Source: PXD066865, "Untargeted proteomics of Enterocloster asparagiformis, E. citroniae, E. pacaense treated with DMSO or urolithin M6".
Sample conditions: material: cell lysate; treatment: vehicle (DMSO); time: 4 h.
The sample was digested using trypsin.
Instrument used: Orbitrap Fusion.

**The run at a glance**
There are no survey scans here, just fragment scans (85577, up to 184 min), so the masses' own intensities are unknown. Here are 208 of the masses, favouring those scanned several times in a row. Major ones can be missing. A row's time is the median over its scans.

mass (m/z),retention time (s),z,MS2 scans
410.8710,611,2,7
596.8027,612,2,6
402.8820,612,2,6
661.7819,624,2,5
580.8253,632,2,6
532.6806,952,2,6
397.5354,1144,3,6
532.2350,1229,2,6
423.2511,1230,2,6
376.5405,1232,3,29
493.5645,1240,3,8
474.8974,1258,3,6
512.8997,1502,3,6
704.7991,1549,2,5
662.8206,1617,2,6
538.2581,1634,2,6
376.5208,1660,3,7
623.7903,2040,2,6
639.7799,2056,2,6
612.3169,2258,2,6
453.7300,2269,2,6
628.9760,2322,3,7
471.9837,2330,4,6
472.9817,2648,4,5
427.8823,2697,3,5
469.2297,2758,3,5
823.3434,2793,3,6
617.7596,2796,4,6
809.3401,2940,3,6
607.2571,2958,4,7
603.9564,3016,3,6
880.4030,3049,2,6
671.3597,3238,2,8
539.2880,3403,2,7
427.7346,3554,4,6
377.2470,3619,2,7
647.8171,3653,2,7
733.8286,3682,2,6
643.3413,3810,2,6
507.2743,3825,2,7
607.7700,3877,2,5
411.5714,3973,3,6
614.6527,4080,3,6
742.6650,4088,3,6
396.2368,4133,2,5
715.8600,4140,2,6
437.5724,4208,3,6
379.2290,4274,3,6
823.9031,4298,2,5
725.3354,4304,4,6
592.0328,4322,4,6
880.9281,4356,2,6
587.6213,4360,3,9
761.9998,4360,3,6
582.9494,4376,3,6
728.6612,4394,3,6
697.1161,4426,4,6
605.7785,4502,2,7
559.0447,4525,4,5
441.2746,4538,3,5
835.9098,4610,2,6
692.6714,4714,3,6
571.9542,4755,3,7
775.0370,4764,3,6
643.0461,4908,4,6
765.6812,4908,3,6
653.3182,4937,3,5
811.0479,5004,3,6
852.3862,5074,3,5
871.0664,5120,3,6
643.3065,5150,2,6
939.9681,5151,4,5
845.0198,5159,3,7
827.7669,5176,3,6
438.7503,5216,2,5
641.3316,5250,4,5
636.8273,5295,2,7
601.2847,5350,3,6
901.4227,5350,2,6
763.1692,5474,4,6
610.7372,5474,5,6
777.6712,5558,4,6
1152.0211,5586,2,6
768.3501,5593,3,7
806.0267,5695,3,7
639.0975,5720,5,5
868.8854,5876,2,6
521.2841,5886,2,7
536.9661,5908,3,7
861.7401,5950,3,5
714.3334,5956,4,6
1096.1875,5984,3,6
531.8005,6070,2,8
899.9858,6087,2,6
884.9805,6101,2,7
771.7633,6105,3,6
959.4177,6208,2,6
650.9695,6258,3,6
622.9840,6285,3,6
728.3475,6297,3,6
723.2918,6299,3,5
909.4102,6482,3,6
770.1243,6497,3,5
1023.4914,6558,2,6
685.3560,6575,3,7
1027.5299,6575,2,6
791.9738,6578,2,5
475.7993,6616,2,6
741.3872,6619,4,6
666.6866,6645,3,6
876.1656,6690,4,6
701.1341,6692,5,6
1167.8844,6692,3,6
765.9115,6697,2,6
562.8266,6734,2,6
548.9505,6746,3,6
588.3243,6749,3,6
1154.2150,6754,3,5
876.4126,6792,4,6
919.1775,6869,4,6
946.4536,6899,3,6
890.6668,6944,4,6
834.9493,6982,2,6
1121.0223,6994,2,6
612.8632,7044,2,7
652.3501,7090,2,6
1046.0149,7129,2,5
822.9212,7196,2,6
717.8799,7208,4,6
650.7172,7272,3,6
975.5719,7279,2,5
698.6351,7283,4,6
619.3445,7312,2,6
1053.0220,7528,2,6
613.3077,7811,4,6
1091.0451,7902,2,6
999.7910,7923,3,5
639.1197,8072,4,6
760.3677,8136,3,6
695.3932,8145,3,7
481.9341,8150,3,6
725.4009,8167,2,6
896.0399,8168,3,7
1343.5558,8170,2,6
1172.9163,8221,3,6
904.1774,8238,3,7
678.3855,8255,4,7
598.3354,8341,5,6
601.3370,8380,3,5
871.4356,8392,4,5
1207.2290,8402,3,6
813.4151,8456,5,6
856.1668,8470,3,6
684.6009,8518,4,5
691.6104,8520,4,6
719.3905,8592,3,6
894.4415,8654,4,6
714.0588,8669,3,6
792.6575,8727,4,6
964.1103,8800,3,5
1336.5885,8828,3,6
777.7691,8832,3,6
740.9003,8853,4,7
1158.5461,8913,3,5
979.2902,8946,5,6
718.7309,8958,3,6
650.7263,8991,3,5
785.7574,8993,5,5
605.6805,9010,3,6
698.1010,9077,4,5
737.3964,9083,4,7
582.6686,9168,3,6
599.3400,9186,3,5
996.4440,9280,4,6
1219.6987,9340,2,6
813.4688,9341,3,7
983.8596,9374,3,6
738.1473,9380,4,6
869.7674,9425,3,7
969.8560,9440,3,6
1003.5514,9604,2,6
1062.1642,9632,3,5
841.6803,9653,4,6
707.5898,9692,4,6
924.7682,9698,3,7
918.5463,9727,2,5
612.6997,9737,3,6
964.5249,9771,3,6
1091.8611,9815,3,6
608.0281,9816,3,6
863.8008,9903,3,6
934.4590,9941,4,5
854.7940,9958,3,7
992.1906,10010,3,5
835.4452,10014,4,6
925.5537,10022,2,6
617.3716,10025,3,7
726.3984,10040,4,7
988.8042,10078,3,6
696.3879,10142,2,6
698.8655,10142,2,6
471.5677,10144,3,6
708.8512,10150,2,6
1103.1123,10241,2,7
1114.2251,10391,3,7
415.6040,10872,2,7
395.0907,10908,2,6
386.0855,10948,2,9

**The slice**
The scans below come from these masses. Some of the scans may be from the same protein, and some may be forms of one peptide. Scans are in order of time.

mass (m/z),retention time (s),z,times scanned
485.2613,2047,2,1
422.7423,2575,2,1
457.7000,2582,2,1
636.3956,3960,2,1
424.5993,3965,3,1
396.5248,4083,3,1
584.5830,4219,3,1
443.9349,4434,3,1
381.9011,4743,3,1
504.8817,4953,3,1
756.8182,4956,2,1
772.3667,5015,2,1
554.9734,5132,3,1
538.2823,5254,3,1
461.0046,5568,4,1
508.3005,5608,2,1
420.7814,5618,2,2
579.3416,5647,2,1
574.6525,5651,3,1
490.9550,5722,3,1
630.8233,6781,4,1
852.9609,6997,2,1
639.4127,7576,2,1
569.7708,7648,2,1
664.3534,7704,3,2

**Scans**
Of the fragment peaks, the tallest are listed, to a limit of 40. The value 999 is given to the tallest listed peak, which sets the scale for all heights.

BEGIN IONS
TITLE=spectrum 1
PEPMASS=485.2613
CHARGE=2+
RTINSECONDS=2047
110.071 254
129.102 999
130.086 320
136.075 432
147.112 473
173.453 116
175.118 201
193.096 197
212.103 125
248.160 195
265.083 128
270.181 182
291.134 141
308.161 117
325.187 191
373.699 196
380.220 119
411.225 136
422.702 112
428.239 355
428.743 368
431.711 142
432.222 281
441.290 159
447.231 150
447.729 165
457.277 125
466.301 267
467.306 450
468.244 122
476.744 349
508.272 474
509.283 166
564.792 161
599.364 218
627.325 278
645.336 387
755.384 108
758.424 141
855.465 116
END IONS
Peptide call: NPIHPYTK - almost certain, 98%
Source protein: ABC transporter, ATP-binding protein (CLOSTASPAR_00505, C0CU56, [Clostridium] asparagiforme)
Fragment ions:
- H immonium, 110.071
- y1-H2O, 129.102
- y1-NH3, 130.086
- Y immonium, 136.075
- y1, 147.112
- b2, 212.103
- y2, 248.160
- b3-NH3, 308.161
- b3, 325.187
- y3, 411.225
- y7^2, 428.239
- y7^2+i, 428.743
- parent-NH3^2, 476.744
- y4, 508.272
- y5-H2O, 627.325
- y5, 645.336
- y6, 758.424
- y7, 855.465

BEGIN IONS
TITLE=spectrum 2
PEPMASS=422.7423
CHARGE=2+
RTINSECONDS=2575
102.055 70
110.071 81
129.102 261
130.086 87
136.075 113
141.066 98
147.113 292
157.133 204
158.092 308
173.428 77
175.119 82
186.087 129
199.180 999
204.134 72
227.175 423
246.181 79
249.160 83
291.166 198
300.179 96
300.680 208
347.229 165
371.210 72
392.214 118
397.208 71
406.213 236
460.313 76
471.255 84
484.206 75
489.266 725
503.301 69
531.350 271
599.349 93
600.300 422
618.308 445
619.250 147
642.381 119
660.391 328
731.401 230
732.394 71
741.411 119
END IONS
Peptide call: LLEPTSGK - almost certain, 99%
Source protein: ABC transporter, ATP-binding protein (CLOSTASPAR_00505, C0CU56, [Clostridium] asparagiforme)
Fragment ions:
- E immonium, 102.055
- y1-H2O, 129.102
- y1-NH3, 130.086
- y1, 147.113
- a2, 199.180
- y2, 204.134
- b2, 227.175
- y3, 291.166
- y4, 392.214
- y5-H2O, 471.255
- y5, 489.266
- y6-H2O, 600.300
- y6, 618.308
Another precursor seems to contribute: NAEALTVK/2 at m/z 423.24, with b2 186.087, y2 246.181, y3 347.229, y4 460.313, y5 531.350, y6 660.391

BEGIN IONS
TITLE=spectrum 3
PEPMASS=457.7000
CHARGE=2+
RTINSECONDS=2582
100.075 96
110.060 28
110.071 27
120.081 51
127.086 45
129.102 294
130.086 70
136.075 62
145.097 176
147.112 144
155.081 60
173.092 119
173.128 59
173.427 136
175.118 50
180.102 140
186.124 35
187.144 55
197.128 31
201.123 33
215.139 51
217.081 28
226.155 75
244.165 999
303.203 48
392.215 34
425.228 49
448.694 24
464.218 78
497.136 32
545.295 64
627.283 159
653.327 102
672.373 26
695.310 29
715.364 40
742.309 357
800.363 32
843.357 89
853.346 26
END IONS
Peptide call: ATDYC[+58.0055]GVK - highly likely, 90%
Source protein: Flavin reductase (DIM6/NTAB) family NADH-FMN oxidoreductase RutF (ABID13_002790, A0A3E2VKK1, Enterocloster citroniae)
Fragment ions:
- y1-H2O, 129.102
- y1-NH3, 130.086
- Y immonium, 136.075
- a2, 145.097
- y1, 147.112
- b2-H2O, 155.081
- b2, 173.092
- y3, 303.203
- parent-H2O^2, 448.694
- y4, 464.218
- DYC[+58.0055]G internal, 497.136
- y5, 627.283
- y6, 742.309
- y7, 843.357

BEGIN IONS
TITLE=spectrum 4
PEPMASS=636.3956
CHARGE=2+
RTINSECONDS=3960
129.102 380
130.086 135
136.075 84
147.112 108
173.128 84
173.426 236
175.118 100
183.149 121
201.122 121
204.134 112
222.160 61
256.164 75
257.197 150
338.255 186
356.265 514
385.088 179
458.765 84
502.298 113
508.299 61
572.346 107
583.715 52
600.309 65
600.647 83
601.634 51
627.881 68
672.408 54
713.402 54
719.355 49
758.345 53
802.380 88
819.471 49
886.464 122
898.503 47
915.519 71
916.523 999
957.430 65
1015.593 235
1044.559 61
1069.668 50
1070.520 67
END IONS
Peptide call: KKVPFGIGQIGK - almost certain, 99%
Source protein: Glycine--tRNA ligase (glyQS, C0CX31, [Clostridium] asparagiforme)
Fragment ions:
- y1-H2O, 129.102
- y1-NH3, 130.086
- y1, 147.112
- y2, 204.134
- b2, 257.197
- b3-H2O, 338.255
- b3, 356.265
- y9^2, 458.765
- y5, 502.298
- y10^2, 508.299
- y11^2, 572.346
- PFGIGQ internal, 600.309
- parent-NH3^2, 627.881
- y7, 672.408
- y8, 819.471
- y9, 916.523
- y10, 1015.593

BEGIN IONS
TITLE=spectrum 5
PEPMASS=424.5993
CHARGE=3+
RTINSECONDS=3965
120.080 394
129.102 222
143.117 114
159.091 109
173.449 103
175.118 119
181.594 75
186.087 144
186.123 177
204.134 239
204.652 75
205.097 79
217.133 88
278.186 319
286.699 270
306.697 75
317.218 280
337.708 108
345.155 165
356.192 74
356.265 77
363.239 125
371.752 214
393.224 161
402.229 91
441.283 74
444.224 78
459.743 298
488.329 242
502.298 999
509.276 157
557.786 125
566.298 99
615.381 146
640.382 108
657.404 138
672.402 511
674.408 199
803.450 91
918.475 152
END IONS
Same neutral mass as scan 4, at another charge and at about the same time. Shared peaks include scan 4's b3, y2, y5 and y7.
Peptide call: KKVPFGIGQIGK - almost certain, 99%
Source protein: Glycine--tRNA ligase (glyQS, C0CX31, [Clostridium] asparagiforme)
Fragment ions:
- F immonium, 120.080
- b2^2, 129.102
- GQ internal, 186.087
- y2-H2O, 186.123
- y2, 204.134
- FG internal, 205.097
- y3, 317.218
- GIGQ internal, 356.192
- b3, 356.265
- y5, 502.298
- y6, 615.381
- b6-NH3, 640.382
- b6, 657.404
- y7, 672.402

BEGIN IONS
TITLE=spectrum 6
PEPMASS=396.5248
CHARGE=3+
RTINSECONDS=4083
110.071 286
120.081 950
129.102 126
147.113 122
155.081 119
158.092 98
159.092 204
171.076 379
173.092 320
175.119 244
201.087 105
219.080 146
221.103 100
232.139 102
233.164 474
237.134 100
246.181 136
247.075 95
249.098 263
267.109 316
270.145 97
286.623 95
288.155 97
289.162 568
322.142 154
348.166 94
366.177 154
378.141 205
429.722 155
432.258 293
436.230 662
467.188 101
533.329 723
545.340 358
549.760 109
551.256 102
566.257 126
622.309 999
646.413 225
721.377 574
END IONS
Peptide call: AEEHVWFGGR - almost certain, 99%
Source protein: UDP-galactopyranose mutase (ABID13_002941, A0ABV2FZ31, Enterocloster citroniae)
Fragment ions:
- H immonium, 110.071
- F immonium, 120.081
- y1-NH3, 158.092
- W immonium, 159.092
- a2, 173.092
- y1, 175.119
- b2, 201.087
- y2, 232.139
- HV internal, 237.134
- EH-H2O internal, 249.098
- EH internal, 267.109
- y3, 289.162
- EHV-H2O internal, 348.166
- EHV internal, 366.177
- y7^2, 429.722
- y4, 436.230
- b4, 467.188
- y9-H2O^2, 549.760
- b5, 566.257
- y5, 622.309
- y6, 721.377

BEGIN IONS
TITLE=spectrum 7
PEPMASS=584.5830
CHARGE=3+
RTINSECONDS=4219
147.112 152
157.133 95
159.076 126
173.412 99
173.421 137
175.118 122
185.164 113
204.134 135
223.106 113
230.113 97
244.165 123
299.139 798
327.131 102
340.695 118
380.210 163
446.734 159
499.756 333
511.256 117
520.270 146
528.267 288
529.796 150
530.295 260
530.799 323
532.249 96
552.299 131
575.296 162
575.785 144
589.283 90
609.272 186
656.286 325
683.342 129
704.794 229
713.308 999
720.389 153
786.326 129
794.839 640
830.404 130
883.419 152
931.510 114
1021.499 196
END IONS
Peptide call: YYNC[+58.0055]EFDDRGNIGK - highly likely, 90%
Source protein: Glycine--tRNA ligase (glyQS, C0CX31, [Clostridium] asparagiforme)
Fragment ions:
- y1, 147.112
- y2, 204.134
- a2, 299.139
- b2, 327.131
- y7^2, 380.210
- y9^2, 511.256
- y10^2, 575.785
- y11^2, 656.286
- y12-NH3^2, 704.794
- y12^2, 713.308
- y13-NH3^2, 786.326
- y13^2, 794.839
- y9, 1021.499

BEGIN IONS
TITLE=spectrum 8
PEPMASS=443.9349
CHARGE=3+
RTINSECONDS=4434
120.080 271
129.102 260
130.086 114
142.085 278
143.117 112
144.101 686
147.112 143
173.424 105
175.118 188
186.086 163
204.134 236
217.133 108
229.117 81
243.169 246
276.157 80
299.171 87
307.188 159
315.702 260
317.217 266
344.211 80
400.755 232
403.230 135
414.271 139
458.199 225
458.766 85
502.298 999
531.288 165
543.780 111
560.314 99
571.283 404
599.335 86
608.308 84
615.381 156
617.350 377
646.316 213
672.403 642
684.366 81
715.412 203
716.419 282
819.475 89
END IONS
Compared with scan 4, the neutral mass is about 58.01 Da heavier. The peaks in common include that scan's y1, y2, y5, y7, y8 and y9^2. Shifted by that mass: scan 4's b3 to 414.271.
Peptide call: KK[+58.0055]VPFGIGQIGK - about even, 50%; alternatively K[+58.0055]KVPFGIGQIGK - less likely, 20%
Source protein: Glycine--tRNA ligase (glyQS, C0CX31, [Clostridium] asparagiforme), if the peptide is right
Fragment ions (top candidate):
- F immonium, 120.080
- y1-H2O, 129.102
- y1-NH3, 130.086
- y1, 147.112
- y2, 204.134
- IGQ internal, 299.171
- y3, 317.217
- b3, 414.271
- y9^2, 458.766
- y5, 502.298
- y6, 615.381
- y7, 672.403
- b6, 715.412
- y8, 819.475

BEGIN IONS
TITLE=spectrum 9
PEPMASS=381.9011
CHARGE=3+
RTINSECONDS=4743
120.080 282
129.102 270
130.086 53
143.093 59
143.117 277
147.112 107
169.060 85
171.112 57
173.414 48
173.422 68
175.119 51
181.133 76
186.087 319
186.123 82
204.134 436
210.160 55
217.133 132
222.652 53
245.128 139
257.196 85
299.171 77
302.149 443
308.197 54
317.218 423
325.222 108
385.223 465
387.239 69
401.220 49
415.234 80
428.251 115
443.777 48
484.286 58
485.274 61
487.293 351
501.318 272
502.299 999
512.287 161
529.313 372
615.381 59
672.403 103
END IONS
Relative to scan 5, the neutral mass is about 128.09 Da lighter. Shared peaks include scan 5's y2, y3, y5, y6 and y7. Moved by the same mass: that scan's b6 to 529.313 (b5 here).
Peptide call: KVPFGIGQIGK - almost certain, 99%
Source protein: Glycine--tRNA ligase (glyQS, C0CX31, [Clostridium] asparagiforme)
Fragment ions:
- F immonium, 120.080
- y1-H2O, 129.102
- y1-NH3, 130.086
- GI-CO internal, 143.117
- y1, 147.112
- GI internal, 171.112
- GQ internal, 186.087
- y2-H2O, 186.123
- y2, 204.134
- b2-H2O, 210.160
- PF-CO internal, 217.133
- PF internal, 245.128
- IGQ internal, 299.171
- PFG internal, 302.149
- y6^2, 308.197
- y3, 317.218
- b3, 325.222
- VPFG internal, 401.220
- PFGI internal, 415.234
- y4-NH3, 428.251
- y5-NH3, 485.274
- a5, 501.318
- y5, 502.299
- b5-NH3, 512.287
- b5, 529.313
- y6, 615.381
- y7, 672.403

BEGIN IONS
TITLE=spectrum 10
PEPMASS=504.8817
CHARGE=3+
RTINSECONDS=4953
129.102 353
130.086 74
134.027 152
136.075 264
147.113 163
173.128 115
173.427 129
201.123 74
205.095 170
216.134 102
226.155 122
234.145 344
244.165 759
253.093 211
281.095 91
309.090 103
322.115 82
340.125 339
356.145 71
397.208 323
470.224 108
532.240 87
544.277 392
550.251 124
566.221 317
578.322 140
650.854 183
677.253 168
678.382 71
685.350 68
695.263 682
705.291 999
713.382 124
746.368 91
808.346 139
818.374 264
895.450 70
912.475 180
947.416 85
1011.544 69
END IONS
Peptide call: DHSPEELC[+58.0055]FYSK - highly likely, 90%
Source protein: Glycine--tRNA ligase (glyQS, C0CX31, [Clostridium] asparagiforme)
Fragment ions:
- y1-H2O, 129.102
- y1-NH3, 130.086
- Y immonium, 136.075
- y1, 147.113
- y2-H2O, 216.134
- y2, 234.145
- b2, 253.093
- C[+58.0055]F-CO internal, 281.095
- C[+58.0055]F internal, 309.090
- b3-H2O, 322.115
- b3, 340.125
- PEE internal, 356.145
- y3, 397.208
- y4, 544.277
- b5, 566.221
- b6-H2O, 677.253
- b6, 695.263
- y5, 705.291
- b7, 808.346
- y6, 818.374
- y7, 947.416

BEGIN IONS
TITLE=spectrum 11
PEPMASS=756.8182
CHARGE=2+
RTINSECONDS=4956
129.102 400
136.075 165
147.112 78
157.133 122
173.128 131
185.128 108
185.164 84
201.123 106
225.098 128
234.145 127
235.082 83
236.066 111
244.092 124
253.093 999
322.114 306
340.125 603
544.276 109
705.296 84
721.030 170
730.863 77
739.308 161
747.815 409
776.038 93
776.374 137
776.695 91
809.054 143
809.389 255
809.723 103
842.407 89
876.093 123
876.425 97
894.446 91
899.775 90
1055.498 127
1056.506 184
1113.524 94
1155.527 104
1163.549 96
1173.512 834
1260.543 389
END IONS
Same neutral mass as scan 10, at another charge and at about the same time. Recurring here: that scan's b2, b3, y1, y2, y4 and y5.
Peptide call: DHSPEELC[+58.0055]FYSK - highly likely, 90%
Source protein: Glycine--tRNA ligase (glyQS, C0CX31, [Clostridium] asparagiforme)
Fragment ions:
- y1-H2O, 129.102
- Y immonium, 136.075
- y1, 147.112
- a2, 225.098
- y2, 234.145
- b2-H2O, 235.082
- b2, 253.093
- b3-H2O, 322.114
- b3, 340.125
- y4, 544.276
- y5, 705.296
- parent-H2O^2, 747.815
- y9, 1173.512
- y10, 1260.543

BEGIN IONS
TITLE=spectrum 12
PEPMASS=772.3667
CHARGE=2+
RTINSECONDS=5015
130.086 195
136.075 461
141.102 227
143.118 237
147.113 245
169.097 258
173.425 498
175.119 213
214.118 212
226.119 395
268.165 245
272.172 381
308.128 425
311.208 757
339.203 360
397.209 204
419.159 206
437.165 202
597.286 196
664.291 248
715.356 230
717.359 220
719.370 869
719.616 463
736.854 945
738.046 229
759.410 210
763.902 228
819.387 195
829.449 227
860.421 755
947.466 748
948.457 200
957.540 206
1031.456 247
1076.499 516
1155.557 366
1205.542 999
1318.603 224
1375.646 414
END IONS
Peptide call: APGIEESPVNIEC[+58.0055]K - highly likely, 90%
Source protein: Flavin reductase (DIM6/NTAB) family NADH-FMN oxidoreductase RutF (ABID13_002790, A0A3E2VKK1, Enterocloster citroniae)
Fragment ions:
- y1-NH3, 130.086
- a2, 141.102
- y1, 147.113
- b2, 169.097
- VN internal, 214.118
- b3, 226.119
- PGI internal, 268.165
- y2, 308.128
- a4, 311.208
- b4, 339.203
- PGIE internal, 397.209
- y3-H2O, 419.159
- y3, 437.165
- b6, 597.286
- y5, 664.291
- y13^2, 736.854
- y7, 860.421
- y8, 947.466
- y9, 1076.499
- y10, 1205.542
- y11, 1318.603
- y12, 1375.646

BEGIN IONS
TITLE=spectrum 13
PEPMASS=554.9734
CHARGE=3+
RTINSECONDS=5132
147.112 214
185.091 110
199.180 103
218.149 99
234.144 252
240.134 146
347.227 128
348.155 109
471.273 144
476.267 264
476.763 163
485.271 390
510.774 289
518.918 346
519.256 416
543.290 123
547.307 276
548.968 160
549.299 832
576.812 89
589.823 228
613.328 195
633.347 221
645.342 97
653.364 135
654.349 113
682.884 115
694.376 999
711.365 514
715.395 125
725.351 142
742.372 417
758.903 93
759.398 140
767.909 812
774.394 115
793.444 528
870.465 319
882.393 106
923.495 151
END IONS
Peptide call: KLNEGAEKVFAELSK - almost certain, 99%
Source protein: Glycine--tRNA ligase (glyQS, C0CX31, [Clostridium] asparagiforme)
Fragment ions:
- y1, 147.112
- y2, 234.144
- y3, 347.227
- FAE internal, 348.155
- y4, 476.267
- b9-NH3^2, 476.763
- b4, 485.271
- y5, 547.307
- parent-H2O^3, 548.968
- parent-NH3^3, 549.299
- y11^2, 589.823
- b6, 613.328
- y12-H2O^2, 645.342
- y12^2, 654.349
- y6, 694.376
- y13^2, 711.365
- b7-NH3, 725.351
- b7, 742.372
- b14^2, 758.903
- y14-NH3^2, 759.398
- y14^2, 767.909
- y7, 793.444
- b8, 870.465

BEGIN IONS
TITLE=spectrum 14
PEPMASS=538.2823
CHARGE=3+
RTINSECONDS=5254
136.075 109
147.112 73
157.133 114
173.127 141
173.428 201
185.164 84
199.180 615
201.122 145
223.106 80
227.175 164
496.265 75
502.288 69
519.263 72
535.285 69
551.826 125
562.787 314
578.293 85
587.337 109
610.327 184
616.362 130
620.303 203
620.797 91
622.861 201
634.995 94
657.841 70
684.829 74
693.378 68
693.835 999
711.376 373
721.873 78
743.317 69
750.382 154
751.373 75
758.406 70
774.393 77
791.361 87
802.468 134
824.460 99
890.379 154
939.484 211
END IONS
Peptide call: IIFDGQDITGYSRK - almost certain, 99%
Source protein: ABC transporter, ATP-binding protein (CLOSTASPAR_00505, C0CU56, [Clostridium] asparagiforme)
Fragment ions:
- Y immonium, 136.075
- y1, 147.112
- a2, 199.180
- b2, 227.175
- y10^2, 562.787
- y5, 610.327
- y11^2, 620.303
- y12-H2O^2, 684.829
- y12^2, 693.835
- y6, 711.376
- y13^2, 750.382
- y7, 824.460
- y8, 939.484

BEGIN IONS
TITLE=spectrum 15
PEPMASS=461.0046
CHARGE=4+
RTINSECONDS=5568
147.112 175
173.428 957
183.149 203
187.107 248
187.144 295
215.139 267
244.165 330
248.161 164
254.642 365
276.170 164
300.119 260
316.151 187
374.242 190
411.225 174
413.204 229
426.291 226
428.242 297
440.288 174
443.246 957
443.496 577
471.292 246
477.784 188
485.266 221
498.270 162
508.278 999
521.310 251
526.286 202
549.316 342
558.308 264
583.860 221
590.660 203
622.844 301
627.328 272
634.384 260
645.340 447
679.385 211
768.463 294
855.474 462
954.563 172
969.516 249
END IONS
Relative to scan 1, this peptide measures about 871.48 Da heavier. Recurring here: that scan's y1, y2, y3, y4, y5, y7 and y7^2.
Peptide call: APSDILFKNPIHPYTK - almost certain, 99%
Source protein: ABC transporter, ATP-binding protein (CLOSTASPAR_00505, C0CU56, [Clostridium] asparagiforme)
Fragment ions:
- y1, 147.112
- y2, 248.161
- y4^2, 254.642
- FK internal, 276.170
- PSD internal, 300.119
- SDI internal, 316.151
- ILF internal, 374.242
- y3, 411.225
- PSDI internal, 413.204
- y7^2, 428.242
- y15^4, 443.246
- y15^4+i, 443.496
- y8^2, 485.266
- y4, 508.278
- PSDIL internal, 526.286
- y9^2, 549.316
- y14^3, 558.308
- y15^3, 590.660
- y10^2, 622.844
- y5-H2O, 627.328
- y5, 645.340
- y11^2, 679.385
- y7, 855.474
- y8, 969.516

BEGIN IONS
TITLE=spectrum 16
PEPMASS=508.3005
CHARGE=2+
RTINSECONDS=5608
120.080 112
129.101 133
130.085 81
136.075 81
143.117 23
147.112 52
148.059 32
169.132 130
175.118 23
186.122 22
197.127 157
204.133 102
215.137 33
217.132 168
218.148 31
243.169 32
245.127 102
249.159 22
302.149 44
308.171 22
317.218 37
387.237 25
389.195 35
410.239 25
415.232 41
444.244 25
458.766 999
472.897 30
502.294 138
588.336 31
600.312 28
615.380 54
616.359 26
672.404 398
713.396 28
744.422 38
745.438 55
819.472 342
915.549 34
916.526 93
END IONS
Compared with scan 9, the neutral mass is about 128.10 Da lighter. Recurring here: that scan's y1, y2, y3, y5, y6 and y7. Shifted by that mass: scan 9's b3 to 197.127 (b2 here).
Peptide call: VPFGIGQIGK - almost certain, 99%
Source protein: Glycine--tRNA ligase (glyQS, C0CX31, [Clostridium] asparagiforme)
Fragment ions:
- F immonium, 120.080
- y1-H2O, 129.101
- y1-NH3, 130.085
- y1, 147.112
- a2, 169.132
- y2-H2O, 186.122
- b2, 197.127
- y2, 204.133
- PF-CO internal, 217.132
- PF internal, 245.127
- PFG internal, 302.149
- y3, 317.218
- y8^2, 410.239
- PFGI internal, 415.232
- y9^2, 458.766
- y5, 502.294
- PFGIGQ internal, 600.312
- y6, 615.380
- y7, 672.404
- y8, 819.472
- y9, 916.526

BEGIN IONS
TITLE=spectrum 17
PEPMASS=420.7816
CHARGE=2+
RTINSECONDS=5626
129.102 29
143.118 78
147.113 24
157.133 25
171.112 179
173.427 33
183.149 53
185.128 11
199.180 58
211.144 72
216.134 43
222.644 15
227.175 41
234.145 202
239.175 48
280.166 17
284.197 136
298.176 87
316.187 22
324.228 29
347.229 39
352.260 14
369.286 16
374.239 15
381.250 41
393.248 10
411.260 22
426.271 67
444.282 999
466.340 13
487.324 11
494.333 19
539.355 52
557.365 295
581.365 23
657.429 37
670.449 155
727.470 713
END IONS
Peptide call: IGILPLSK - almost certain, 99%
Source protein: Glycine--tRNA ligase (glyQS, C0CX31, [Clostridium] asparagiforme)
Fragment ions:
- y1-H2O, 129.102
- a2, 143.118
- y1, 147.113
- b2, 171.112
- LP-CO internal, 183.149
- IL-CO internal, 199.180
- LP internal, 211.144
- y2-H2O, 216.134
- y4^2, 222.644
- IL internal, 227.175
- y2, 234.145
- PLS-H2O internal, 280.166
- b3, 284.197
- PLS internal, 298.176
- ILP internal, 324.228
- y3, 347.229
- GILP internal, 381.250
- LPLS internal, 411.260
- y4-H2O, 426.271
- y4, 444.282
- a5, 466.340
- b5, 494.333
- y5-H2O, 539.355
- y5, 557.365
- y6, 670.449
- y7, 727.470

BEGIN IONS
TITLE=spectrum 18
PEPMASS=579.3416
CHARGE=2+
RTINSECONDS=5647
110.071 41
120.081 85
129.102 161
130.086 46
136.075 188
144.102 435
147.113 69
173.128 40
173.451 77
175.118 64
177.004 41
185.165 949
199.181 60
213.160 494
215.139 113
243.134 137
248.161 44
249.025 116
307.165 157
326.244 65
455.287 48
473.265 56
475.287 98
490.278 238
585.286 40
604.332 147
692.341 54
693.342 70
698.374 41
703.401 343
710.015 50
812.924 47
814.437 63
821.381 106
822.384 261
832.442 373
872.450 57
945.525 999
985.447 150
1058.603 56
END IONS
Peptide call: VILEVENLTK - almost certain, 99%
Source protein: ABC transporter, ATP-binding protein (CLOSTASPAR_00505, C0CU56, [Clostridium] asparagiforme)
Fragment ions:
- y1-H2O, 129.102
- y1-NH3, 130.086
- y1, 147.113
- a2, 185.165
- b2, 213.160
- LT internal, 215.139
- LE internal, 243.134
- y2, 248.161
- b3, 326.244
- b4, 455.287
- y8^2, 473.265
- y4, 475.287
- y5, 604.332
- y6, 703.401
- y7-H2O, 814.437
- y7, 832.442
- y8, 945.525
- y9, 1058.603

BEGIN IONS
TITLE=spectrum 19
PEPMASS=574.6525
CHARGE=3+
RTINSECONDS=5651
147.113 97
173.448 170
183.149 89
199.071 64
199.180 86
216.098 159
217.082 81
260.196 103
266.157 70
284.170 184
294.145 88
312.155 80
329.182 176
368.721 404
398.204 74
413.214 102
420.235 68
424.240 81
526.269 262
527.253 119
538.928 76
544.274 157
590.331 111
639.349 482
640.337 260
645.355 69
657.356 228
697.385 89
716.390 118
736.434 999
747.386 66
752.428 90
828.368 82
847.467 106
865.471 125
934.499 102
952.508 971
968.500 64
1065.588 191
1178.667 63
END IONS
Peptide call: QTVSQLISEPIIEHK - almost certain, 99%
Source protein: ABC transporter, ATP-binding protein (CLOSTASPAR_00505, C0CU56, [Clostridium] asparagiforme)
Fragment ions:
- y1, 147.113
- SE-H2O internal, 199.071
- SQ internal, 216.098
- SE internal, 217.082
- y2, 284.170
- b3-NH3, 312.155
- b3, 329.182
- y6^2, 368.721
- b4-H2O, 398.204
- y3, 413.214
- y7-H2O^2, 424.240
- b5, 544.274
- PIIEH internal, 590.331
- b6-H2O, 639.349
- b6-NH3, 640.337
- y11-NH3^2, 645.355
- b6, 657.356
- y12^2, 697.385
- y6, 736.434
- b7-H2O, 752.428
- y7-H2O, 847.467
- y7, 865.471
- y8-H2O, 934.499
- y8, 952.508
- b9-H2O, 968.500
- y9, 1065.588
- y10, 1178.667

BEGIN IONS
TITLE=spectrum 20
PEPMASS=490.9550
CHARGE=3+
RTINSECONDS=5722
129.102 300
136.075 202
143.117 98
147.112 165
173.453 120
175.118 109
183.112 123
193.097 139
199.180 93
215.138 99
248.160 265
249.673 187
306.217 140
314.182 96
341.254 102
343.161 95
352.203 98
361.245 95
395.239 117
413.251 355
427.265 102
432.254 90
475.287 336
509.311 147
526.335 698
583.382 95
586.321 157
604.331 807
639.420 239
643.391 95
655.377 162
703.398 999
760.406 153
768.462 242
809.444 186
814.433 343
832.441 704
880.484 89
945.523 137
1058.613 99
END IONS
Relative to scan 18, this peptide measures about 313.17 Da heavier. Recurring here: scan 18's y1, y2, y4, y5, y6, y7, y8 and y9. Moved by the same mass: scan 18's b2 to 526.335 (b5 here), b3 to 639.420 (b6 here), b4 to 768.462 (b7 here).
Peptide call: ANKVILEVENLTK - almost certain, 99%
Source protein: ABC transporter, ATP-binding protein (CLOSTASPAR_00505, C0CU56, [Clostridium] asparagiforme)
Fragment ions:
- y1-H2O, 129.102
- y1, 147.112
- LT internal, 215.138
- y2, 248.160
- b3, 314.182
- KVI internal, 341.254
- VEN internal, 343.161
- y6^2, 352.203
- y3, 361.245
- b4-H2O, 395.239
- b4, 413.251
- y4, 475.287
- b5-NH3, 509.311
- b5, 526.335
- y5-H2O, 586.321
- y5, 604.331
- b6, 639.420
- y11^2, 643.391
- y6, 703.398
- b7, 768.462
- y7-H2O, 814.433
- y7, 832.441
- y8, 945.523
- y9, 1058.613

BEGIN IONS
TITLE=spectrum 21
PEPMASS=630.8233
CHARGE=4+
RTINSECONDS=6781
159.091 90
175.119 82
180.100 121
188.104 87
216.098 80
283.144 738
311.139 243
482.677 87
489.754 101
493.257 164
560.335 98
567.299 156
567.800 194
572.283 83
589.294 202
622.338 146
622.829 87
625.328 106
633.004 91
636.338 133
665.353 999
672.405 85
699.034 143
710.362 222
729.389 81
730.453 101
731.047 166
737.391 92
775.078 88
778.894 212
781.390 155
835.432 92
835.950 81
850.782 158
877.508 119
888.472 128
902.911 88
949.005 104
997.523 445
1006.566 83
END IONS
Peptide call: YFNTPGGLLHAVDGVNFKVEEGR via the M+1 peak - almost certain, 99%
Source protein: ABC transporter, ATP-binding protein (CLOSTASPAR_00505, C0CU56, [Clostridium] asparagiforme)
Fragment ions:
- y1, 175.119
- NT-CO internal, 188.104
- NT internal, 216.098
- a2, 283.144
- b2, 311.139
- y8^2, 489.754
- y10^2, 567.800
- y5, 589.294
- y18^3, 633.004
- y19^3, 665.353
- y20^3, 699.034
- y13^2, 710.362
- y14^2, 778.894
- y15^2, 835.432
- y18^2, 949.005
- y19^2, 997.523

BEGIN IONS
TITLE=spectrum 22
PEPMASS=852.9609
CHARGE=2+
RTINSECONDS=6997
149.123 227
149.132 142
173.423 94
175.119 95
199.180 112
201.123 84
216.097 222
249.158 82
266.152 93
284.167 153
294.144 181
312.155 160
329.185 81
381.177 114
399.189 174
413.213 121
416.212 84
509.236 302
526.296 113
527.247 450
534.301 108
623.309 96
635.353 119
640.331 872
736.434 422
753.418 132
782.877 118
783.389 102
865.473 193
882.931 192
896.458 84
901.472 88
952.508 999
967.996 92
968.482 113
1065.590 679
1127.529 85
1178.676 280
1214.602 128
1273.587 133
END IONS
Relative to scan 19, this peptide measures about 17.03 Da lighter. Recurring here: scan 19's y2, y3, y6, y7, y8, y9 and y10. Shifted by that mass: scan 19's b3 to 312.155, b5 to 527.247, b6 to 640.331.
Peptide call: [-17.0265]-QTVSQLISEPIIEHK - almost certain, 99%
Source protein: ABC transporter, ATP-binding protein (CLOSTASPAR_00505, C0CU56, [Clostridium] asparagiforme)
Fragment ions:
- TV internal, 201.123
- SQ internal, 216.097
- y2, 284.167
- b3-H2O, 294.144
- b3, 312.155
- b4-H2O, 381.177
- b4, 399.189
- y3, 413.213
- TVSQ internal, 416.212
- b5-H2O, 509.236
- y4, 526.296
- b5, 527.247
- b6-NH3, 623.309
- b6, 640.331
- y6, 736.434
- b7, 753.418
- y7, 865.473
- y8, 952.508
- y9, 1065.590
- y10, 1178.676

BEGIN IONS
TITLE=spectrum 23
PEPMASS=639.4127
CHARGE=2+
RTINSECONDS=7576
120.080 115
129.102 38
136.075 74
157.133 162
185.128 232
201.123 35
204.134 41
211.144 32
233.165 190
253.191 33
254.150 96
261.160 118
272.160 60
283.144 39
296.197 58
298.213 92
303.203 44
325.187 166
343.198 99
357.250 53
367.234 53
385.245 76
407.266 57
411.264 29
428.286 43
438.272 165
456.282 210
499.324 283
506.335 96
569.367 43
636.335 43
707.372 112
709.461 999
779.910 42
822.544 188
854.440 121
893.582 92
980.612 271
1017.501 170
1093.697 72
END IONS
Peptide call: ALLSAIPLPVVGK - almost certain, 99%
Source protein: ABC transporter, ATP-binding protein (CLOSTASPAR_00505, C0CU56, [Clostridium] asparagiforme)
Fragment ions:
- y1-H2O, 129.102
- a2, 157.133
- b2, 185.128
- LS internal, 201.123
- y2, 204.134
- IP internal, 211.144
- LSA-H2O internal, 254.150
- LSA internal, 272.160
- PVV internal, 296.197
- b3, 298.213
- y3, 303.203
- a4, 357.250
- b4-H2O, 367.234
- b4, 385.245
- PLPV internal, 407.266
- a5, 428.286
- b5-H2O, 438.272
- b5, 456.282
- y5, 499.324
- PLPVV internal, 506.335
- b6, 569.367
- y7, 709.461
- y8, 822.544
- y9, 893.582
- y10, 980.612
- y11, 1093.697
Another precursor seems to contribute: LFYFAFNVEK/2 at m/z 639.33, with b2 261.160, y5 636.335, y6 707.372, y7 854.440, y8 1017.501

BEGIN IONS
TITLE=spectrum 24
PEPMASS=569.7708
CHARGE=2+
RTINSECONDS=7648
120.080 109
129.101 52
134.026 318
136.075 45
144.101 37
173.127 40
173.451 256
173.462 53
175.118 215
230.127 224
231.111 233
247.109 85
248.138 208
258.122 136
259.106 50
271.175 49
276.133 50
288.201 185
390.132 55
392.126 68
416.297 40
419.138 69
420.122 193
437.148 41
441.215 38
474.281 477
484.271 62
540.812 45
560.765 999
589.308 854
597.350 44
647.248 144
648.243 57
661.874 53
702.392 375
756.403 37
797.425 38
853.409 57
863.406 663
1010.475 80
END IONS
Peptide call: QFC[+58.0055]IDWLR - highly likely, 90%
Source protein: Glycine--tRNA ligase (glyQS, C0CX31, [Clostridium] asparagiforme)
Fragment ions:
- F immonium, 120.080
- y1, 175.118
- a2, 248.138
- b2-H2O, 258.122
- b2-NH3, 259.106
- y2-NH3, 271.175
- b2, 276.133
- y2, 288.201
- C[+58.0055]ID internal, 390.132
- b3-H2O, 419.138
- b3-NH3, 420.122
- b3, 437.148
- y3, 474.281
- parent-H2O^2, 560.765
- y4, 589.308
- b5-H2O, 647.248
- y5, 702.392
- y6, 863.406
- y7, 1010.475

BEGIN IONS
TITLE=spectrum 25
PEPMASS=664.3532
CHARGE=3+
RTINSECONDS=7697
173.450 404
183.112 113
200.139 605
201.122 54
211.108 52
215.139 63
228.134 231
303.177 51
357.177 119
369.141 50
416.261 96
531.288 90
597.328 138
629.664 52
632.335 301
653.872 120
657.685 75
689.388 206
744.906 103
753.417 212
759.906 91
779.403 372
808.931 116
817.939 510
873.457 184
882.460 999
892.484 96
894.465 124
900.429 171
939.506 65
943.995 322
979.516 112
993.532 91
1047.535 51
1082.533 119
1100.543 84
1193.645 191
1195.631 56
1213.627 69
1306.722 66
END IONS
Peptide call: NLEEQAISLVGRELYEK - almost certain, 99%
Source protein: UDP-galactopyranose mutase (ABID13_002941, A0ABV2FZ31, Enterocloster citroniae)
Fragment ions:
- IS-H2O internal, 183.112
- a2, 200.139
- IS internal, 201.122
- b2-NH3, 211.108
- b2, 228.134
- b3, 357.177
- y10^2, 597.328
- y11^2, 653.872
- y12^2, 689.388
- y13-NH3^2, 744.906
- y13^2, 753.417
- y14-H2O^2, 808.931
- y14^2, 817.939
- y15-H2O^2, 873.457
- y15^2, 882.460
- y7, 894.465
- y8, 993.532
- y10, 1193.645
- y11, 1306.722
Another precursor seems to contribute: KVEEGLDELSLFTDLGAR/3 at m/z 664.68, with y3 303.177, y4 416.261, y5 531.288, y6 632.335, y7 779.403, y8 892.484, b8 900.429, y9 979.516, b10 1100.543, b11 1213.627

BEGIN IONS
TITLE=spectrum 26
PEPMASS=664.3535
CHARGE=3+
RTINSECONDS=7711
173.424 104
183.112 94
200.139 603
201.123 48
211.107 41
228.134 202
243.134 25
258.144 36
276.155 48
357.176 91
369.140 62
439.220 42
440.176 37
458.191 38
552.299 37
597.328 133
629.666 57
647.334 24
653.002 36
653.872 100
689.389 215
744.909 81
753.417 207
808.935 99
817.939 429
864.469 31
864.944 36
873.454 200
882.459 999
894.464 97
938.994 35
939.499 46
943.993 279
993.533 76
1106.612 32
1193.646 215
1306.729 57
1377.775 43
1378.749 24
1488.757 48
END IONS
Same precursor as scan 25 and at about the same time. Recurring here: that scan's y10, y10^2, y11, y11^2, y12^2, y13^2, y14^2 and y15^2.
Peptide call: NLEEQAISLVGRELYEK - almost certain, 99%
Source protein: UDP-galactopyranose mutase (ABID13_002941, A0ABV2FZ31, Enterocloster citroniae)
Fragment ions:
- IS-H2O internal, 183.112
- a2, 200.139
- IS internal, 201.123
- b2-NH3, 211.107
- b2, 228.134
- LE internal, 243.134
- y2-H2O, 258.144
- y2, 276.155
- b3, 357.176
- y3, 439.220
- y4, 552.299
- y10^2, 597.328
- b12-NH3^2, 647.334
- y11^2, 653.872
- y12^2, 689.389
- y13-NH3^2, 744.909
- y13^2, 753.417
- y14-H2O^2, 808.935
- y14^2, 817.939
- y15-H2O^2, 873.454
- y15^2, 882.459
- y7, 894.464
- y16^2, 938.994
- y16^2+i, 939.499
- y8, 993.533
- y9, 1106.612
- y10, 1193.646
- y11, 1306.729
- y12, 1377.775

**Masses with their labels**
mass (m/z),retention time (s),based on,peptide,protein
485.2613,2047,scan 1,NPIHPYTK,"ABC transporter, ATP-binding protein (C0CU56)"
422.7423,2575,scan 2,LLEPTSGK,"ABC transporter, ATP-binding protein (C0CU56)"
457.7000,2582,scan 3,ATDYC[+58.0055]GVK,Flavin reductase (DIM6/NTAB) family NADH-FMN oxidoreductase RutF (A0A3E2VKK1)
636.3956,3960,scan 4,KKVPFGIGQIGK,glyQS
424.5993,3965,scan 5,KKVPFGIGQIGK,glyQS
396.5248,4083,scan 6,AEEHVWFGGR,UDP-galactopyranose mutase (A0ABV2FZ31)
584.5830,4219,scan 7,YYNC[+58.0055]EFDDRGNIGK,glyQS
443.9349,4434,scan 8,KK[+58.0055]VPFGIGQIGK (uncertain),"glyQS, if the peptide is right"
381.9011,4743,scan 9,KVPFGIGQIGK,glyQS
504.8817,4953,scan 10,DHSPEELC[+58.0055]FYSK,glyQS
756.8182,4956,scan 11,DHSPEELC[+58.0055]FYSK,glyQS
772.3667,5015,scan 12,APGIEESPVNIEC[+58.0055]K,Flavin reductase (DIM6/NTAB) family NADH-FMN oxidoreductase RutF (A0A3E2VKK1)
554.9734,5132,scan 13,KLNEGAEKVFAELSK,glyQS
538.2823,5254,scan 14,IIFDGQDITGYSRK,"ABC transporter, ATP-binding protein (C0CU56)"
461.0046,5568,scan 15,APSDILFKNPIHPYTK,"ABC transporter, ATP-binding protein (C0CU56)"
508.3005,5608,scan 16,VPFGIGQIGK,glyQS
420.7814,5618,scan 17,IGILPLSK,glyQS
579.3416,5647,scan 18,VILEVENLTK,"ABC transporter, ATP-binding protein (C0CU56)"
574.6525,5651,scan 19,QTVSQLISEPIIEHK,"ABC transporter, ATP-binding protein (C0CU56)"
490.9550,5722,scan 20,ANKVILEVENLTK,"ABC transporter, ATP-binding protein (C0CU56)"
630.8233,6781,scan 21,YFNTPGGLLHAVDGVNFKVEEGR via the M+1 peak,"ABC transporter, ATP-binding protein (C0CU56)"
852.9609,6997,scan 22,[-17.0265]-QTVSQLISEPIIEHK,"ABC transporter, ATP-binding protein (C0CU56)"
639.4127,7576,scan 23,ALLSAIPLPVVGK,"ABC transporter, ATP-binding protein (C0CU56)"
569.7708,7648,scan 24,QFC[+58.0055]IDWLR,glyQS
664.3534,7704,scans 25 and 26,NLEEQAISLVGRELYEK,UDP-galactopyranose mutase (A0ABV2FZ31)

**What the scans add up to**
- Scans 1, 2, 14, 15, 18, 19, 20, 21, 22 and 23: 9 peptides of ABC transporter, ATP-binding protein (CLOSTASPAR_00505, C0CU56, [Clostridium] asparagiforme). These scans cover residues 2-37, 59-80, 104-118 and 233-261 of its 317 residues.
- Scans 3 and 12: 2 peptides of Flavin reductase (DIM6/NTAB) family NADH-FMN oxidoreductase RutF (ABID13_002790, A0A3E2VKK1, Enterocloster citroniae). These scans cover residues 79-86 and 109-122 of its 208 residues.
- Scans 4, 5, 7, 9, 10, 11, 13, 16, 17 and 24: 8 peptides of Glycine--tRNA ligase (glyQS, C0CX31, [Clostridium] asparagiforme). These scans cover residues 192-203, 244-251, 264-275 and 372-408 of its 462 residues. Scan 8 may belong here too.
- Scans 6, 25 and 26: 2 peptides of UDP-galactopyranose mutase (ABID13_002941, A0ABV2FZ31, Enterocloster citroniae). These scans cover residues 131-147 and 332-341 of its 366 residues.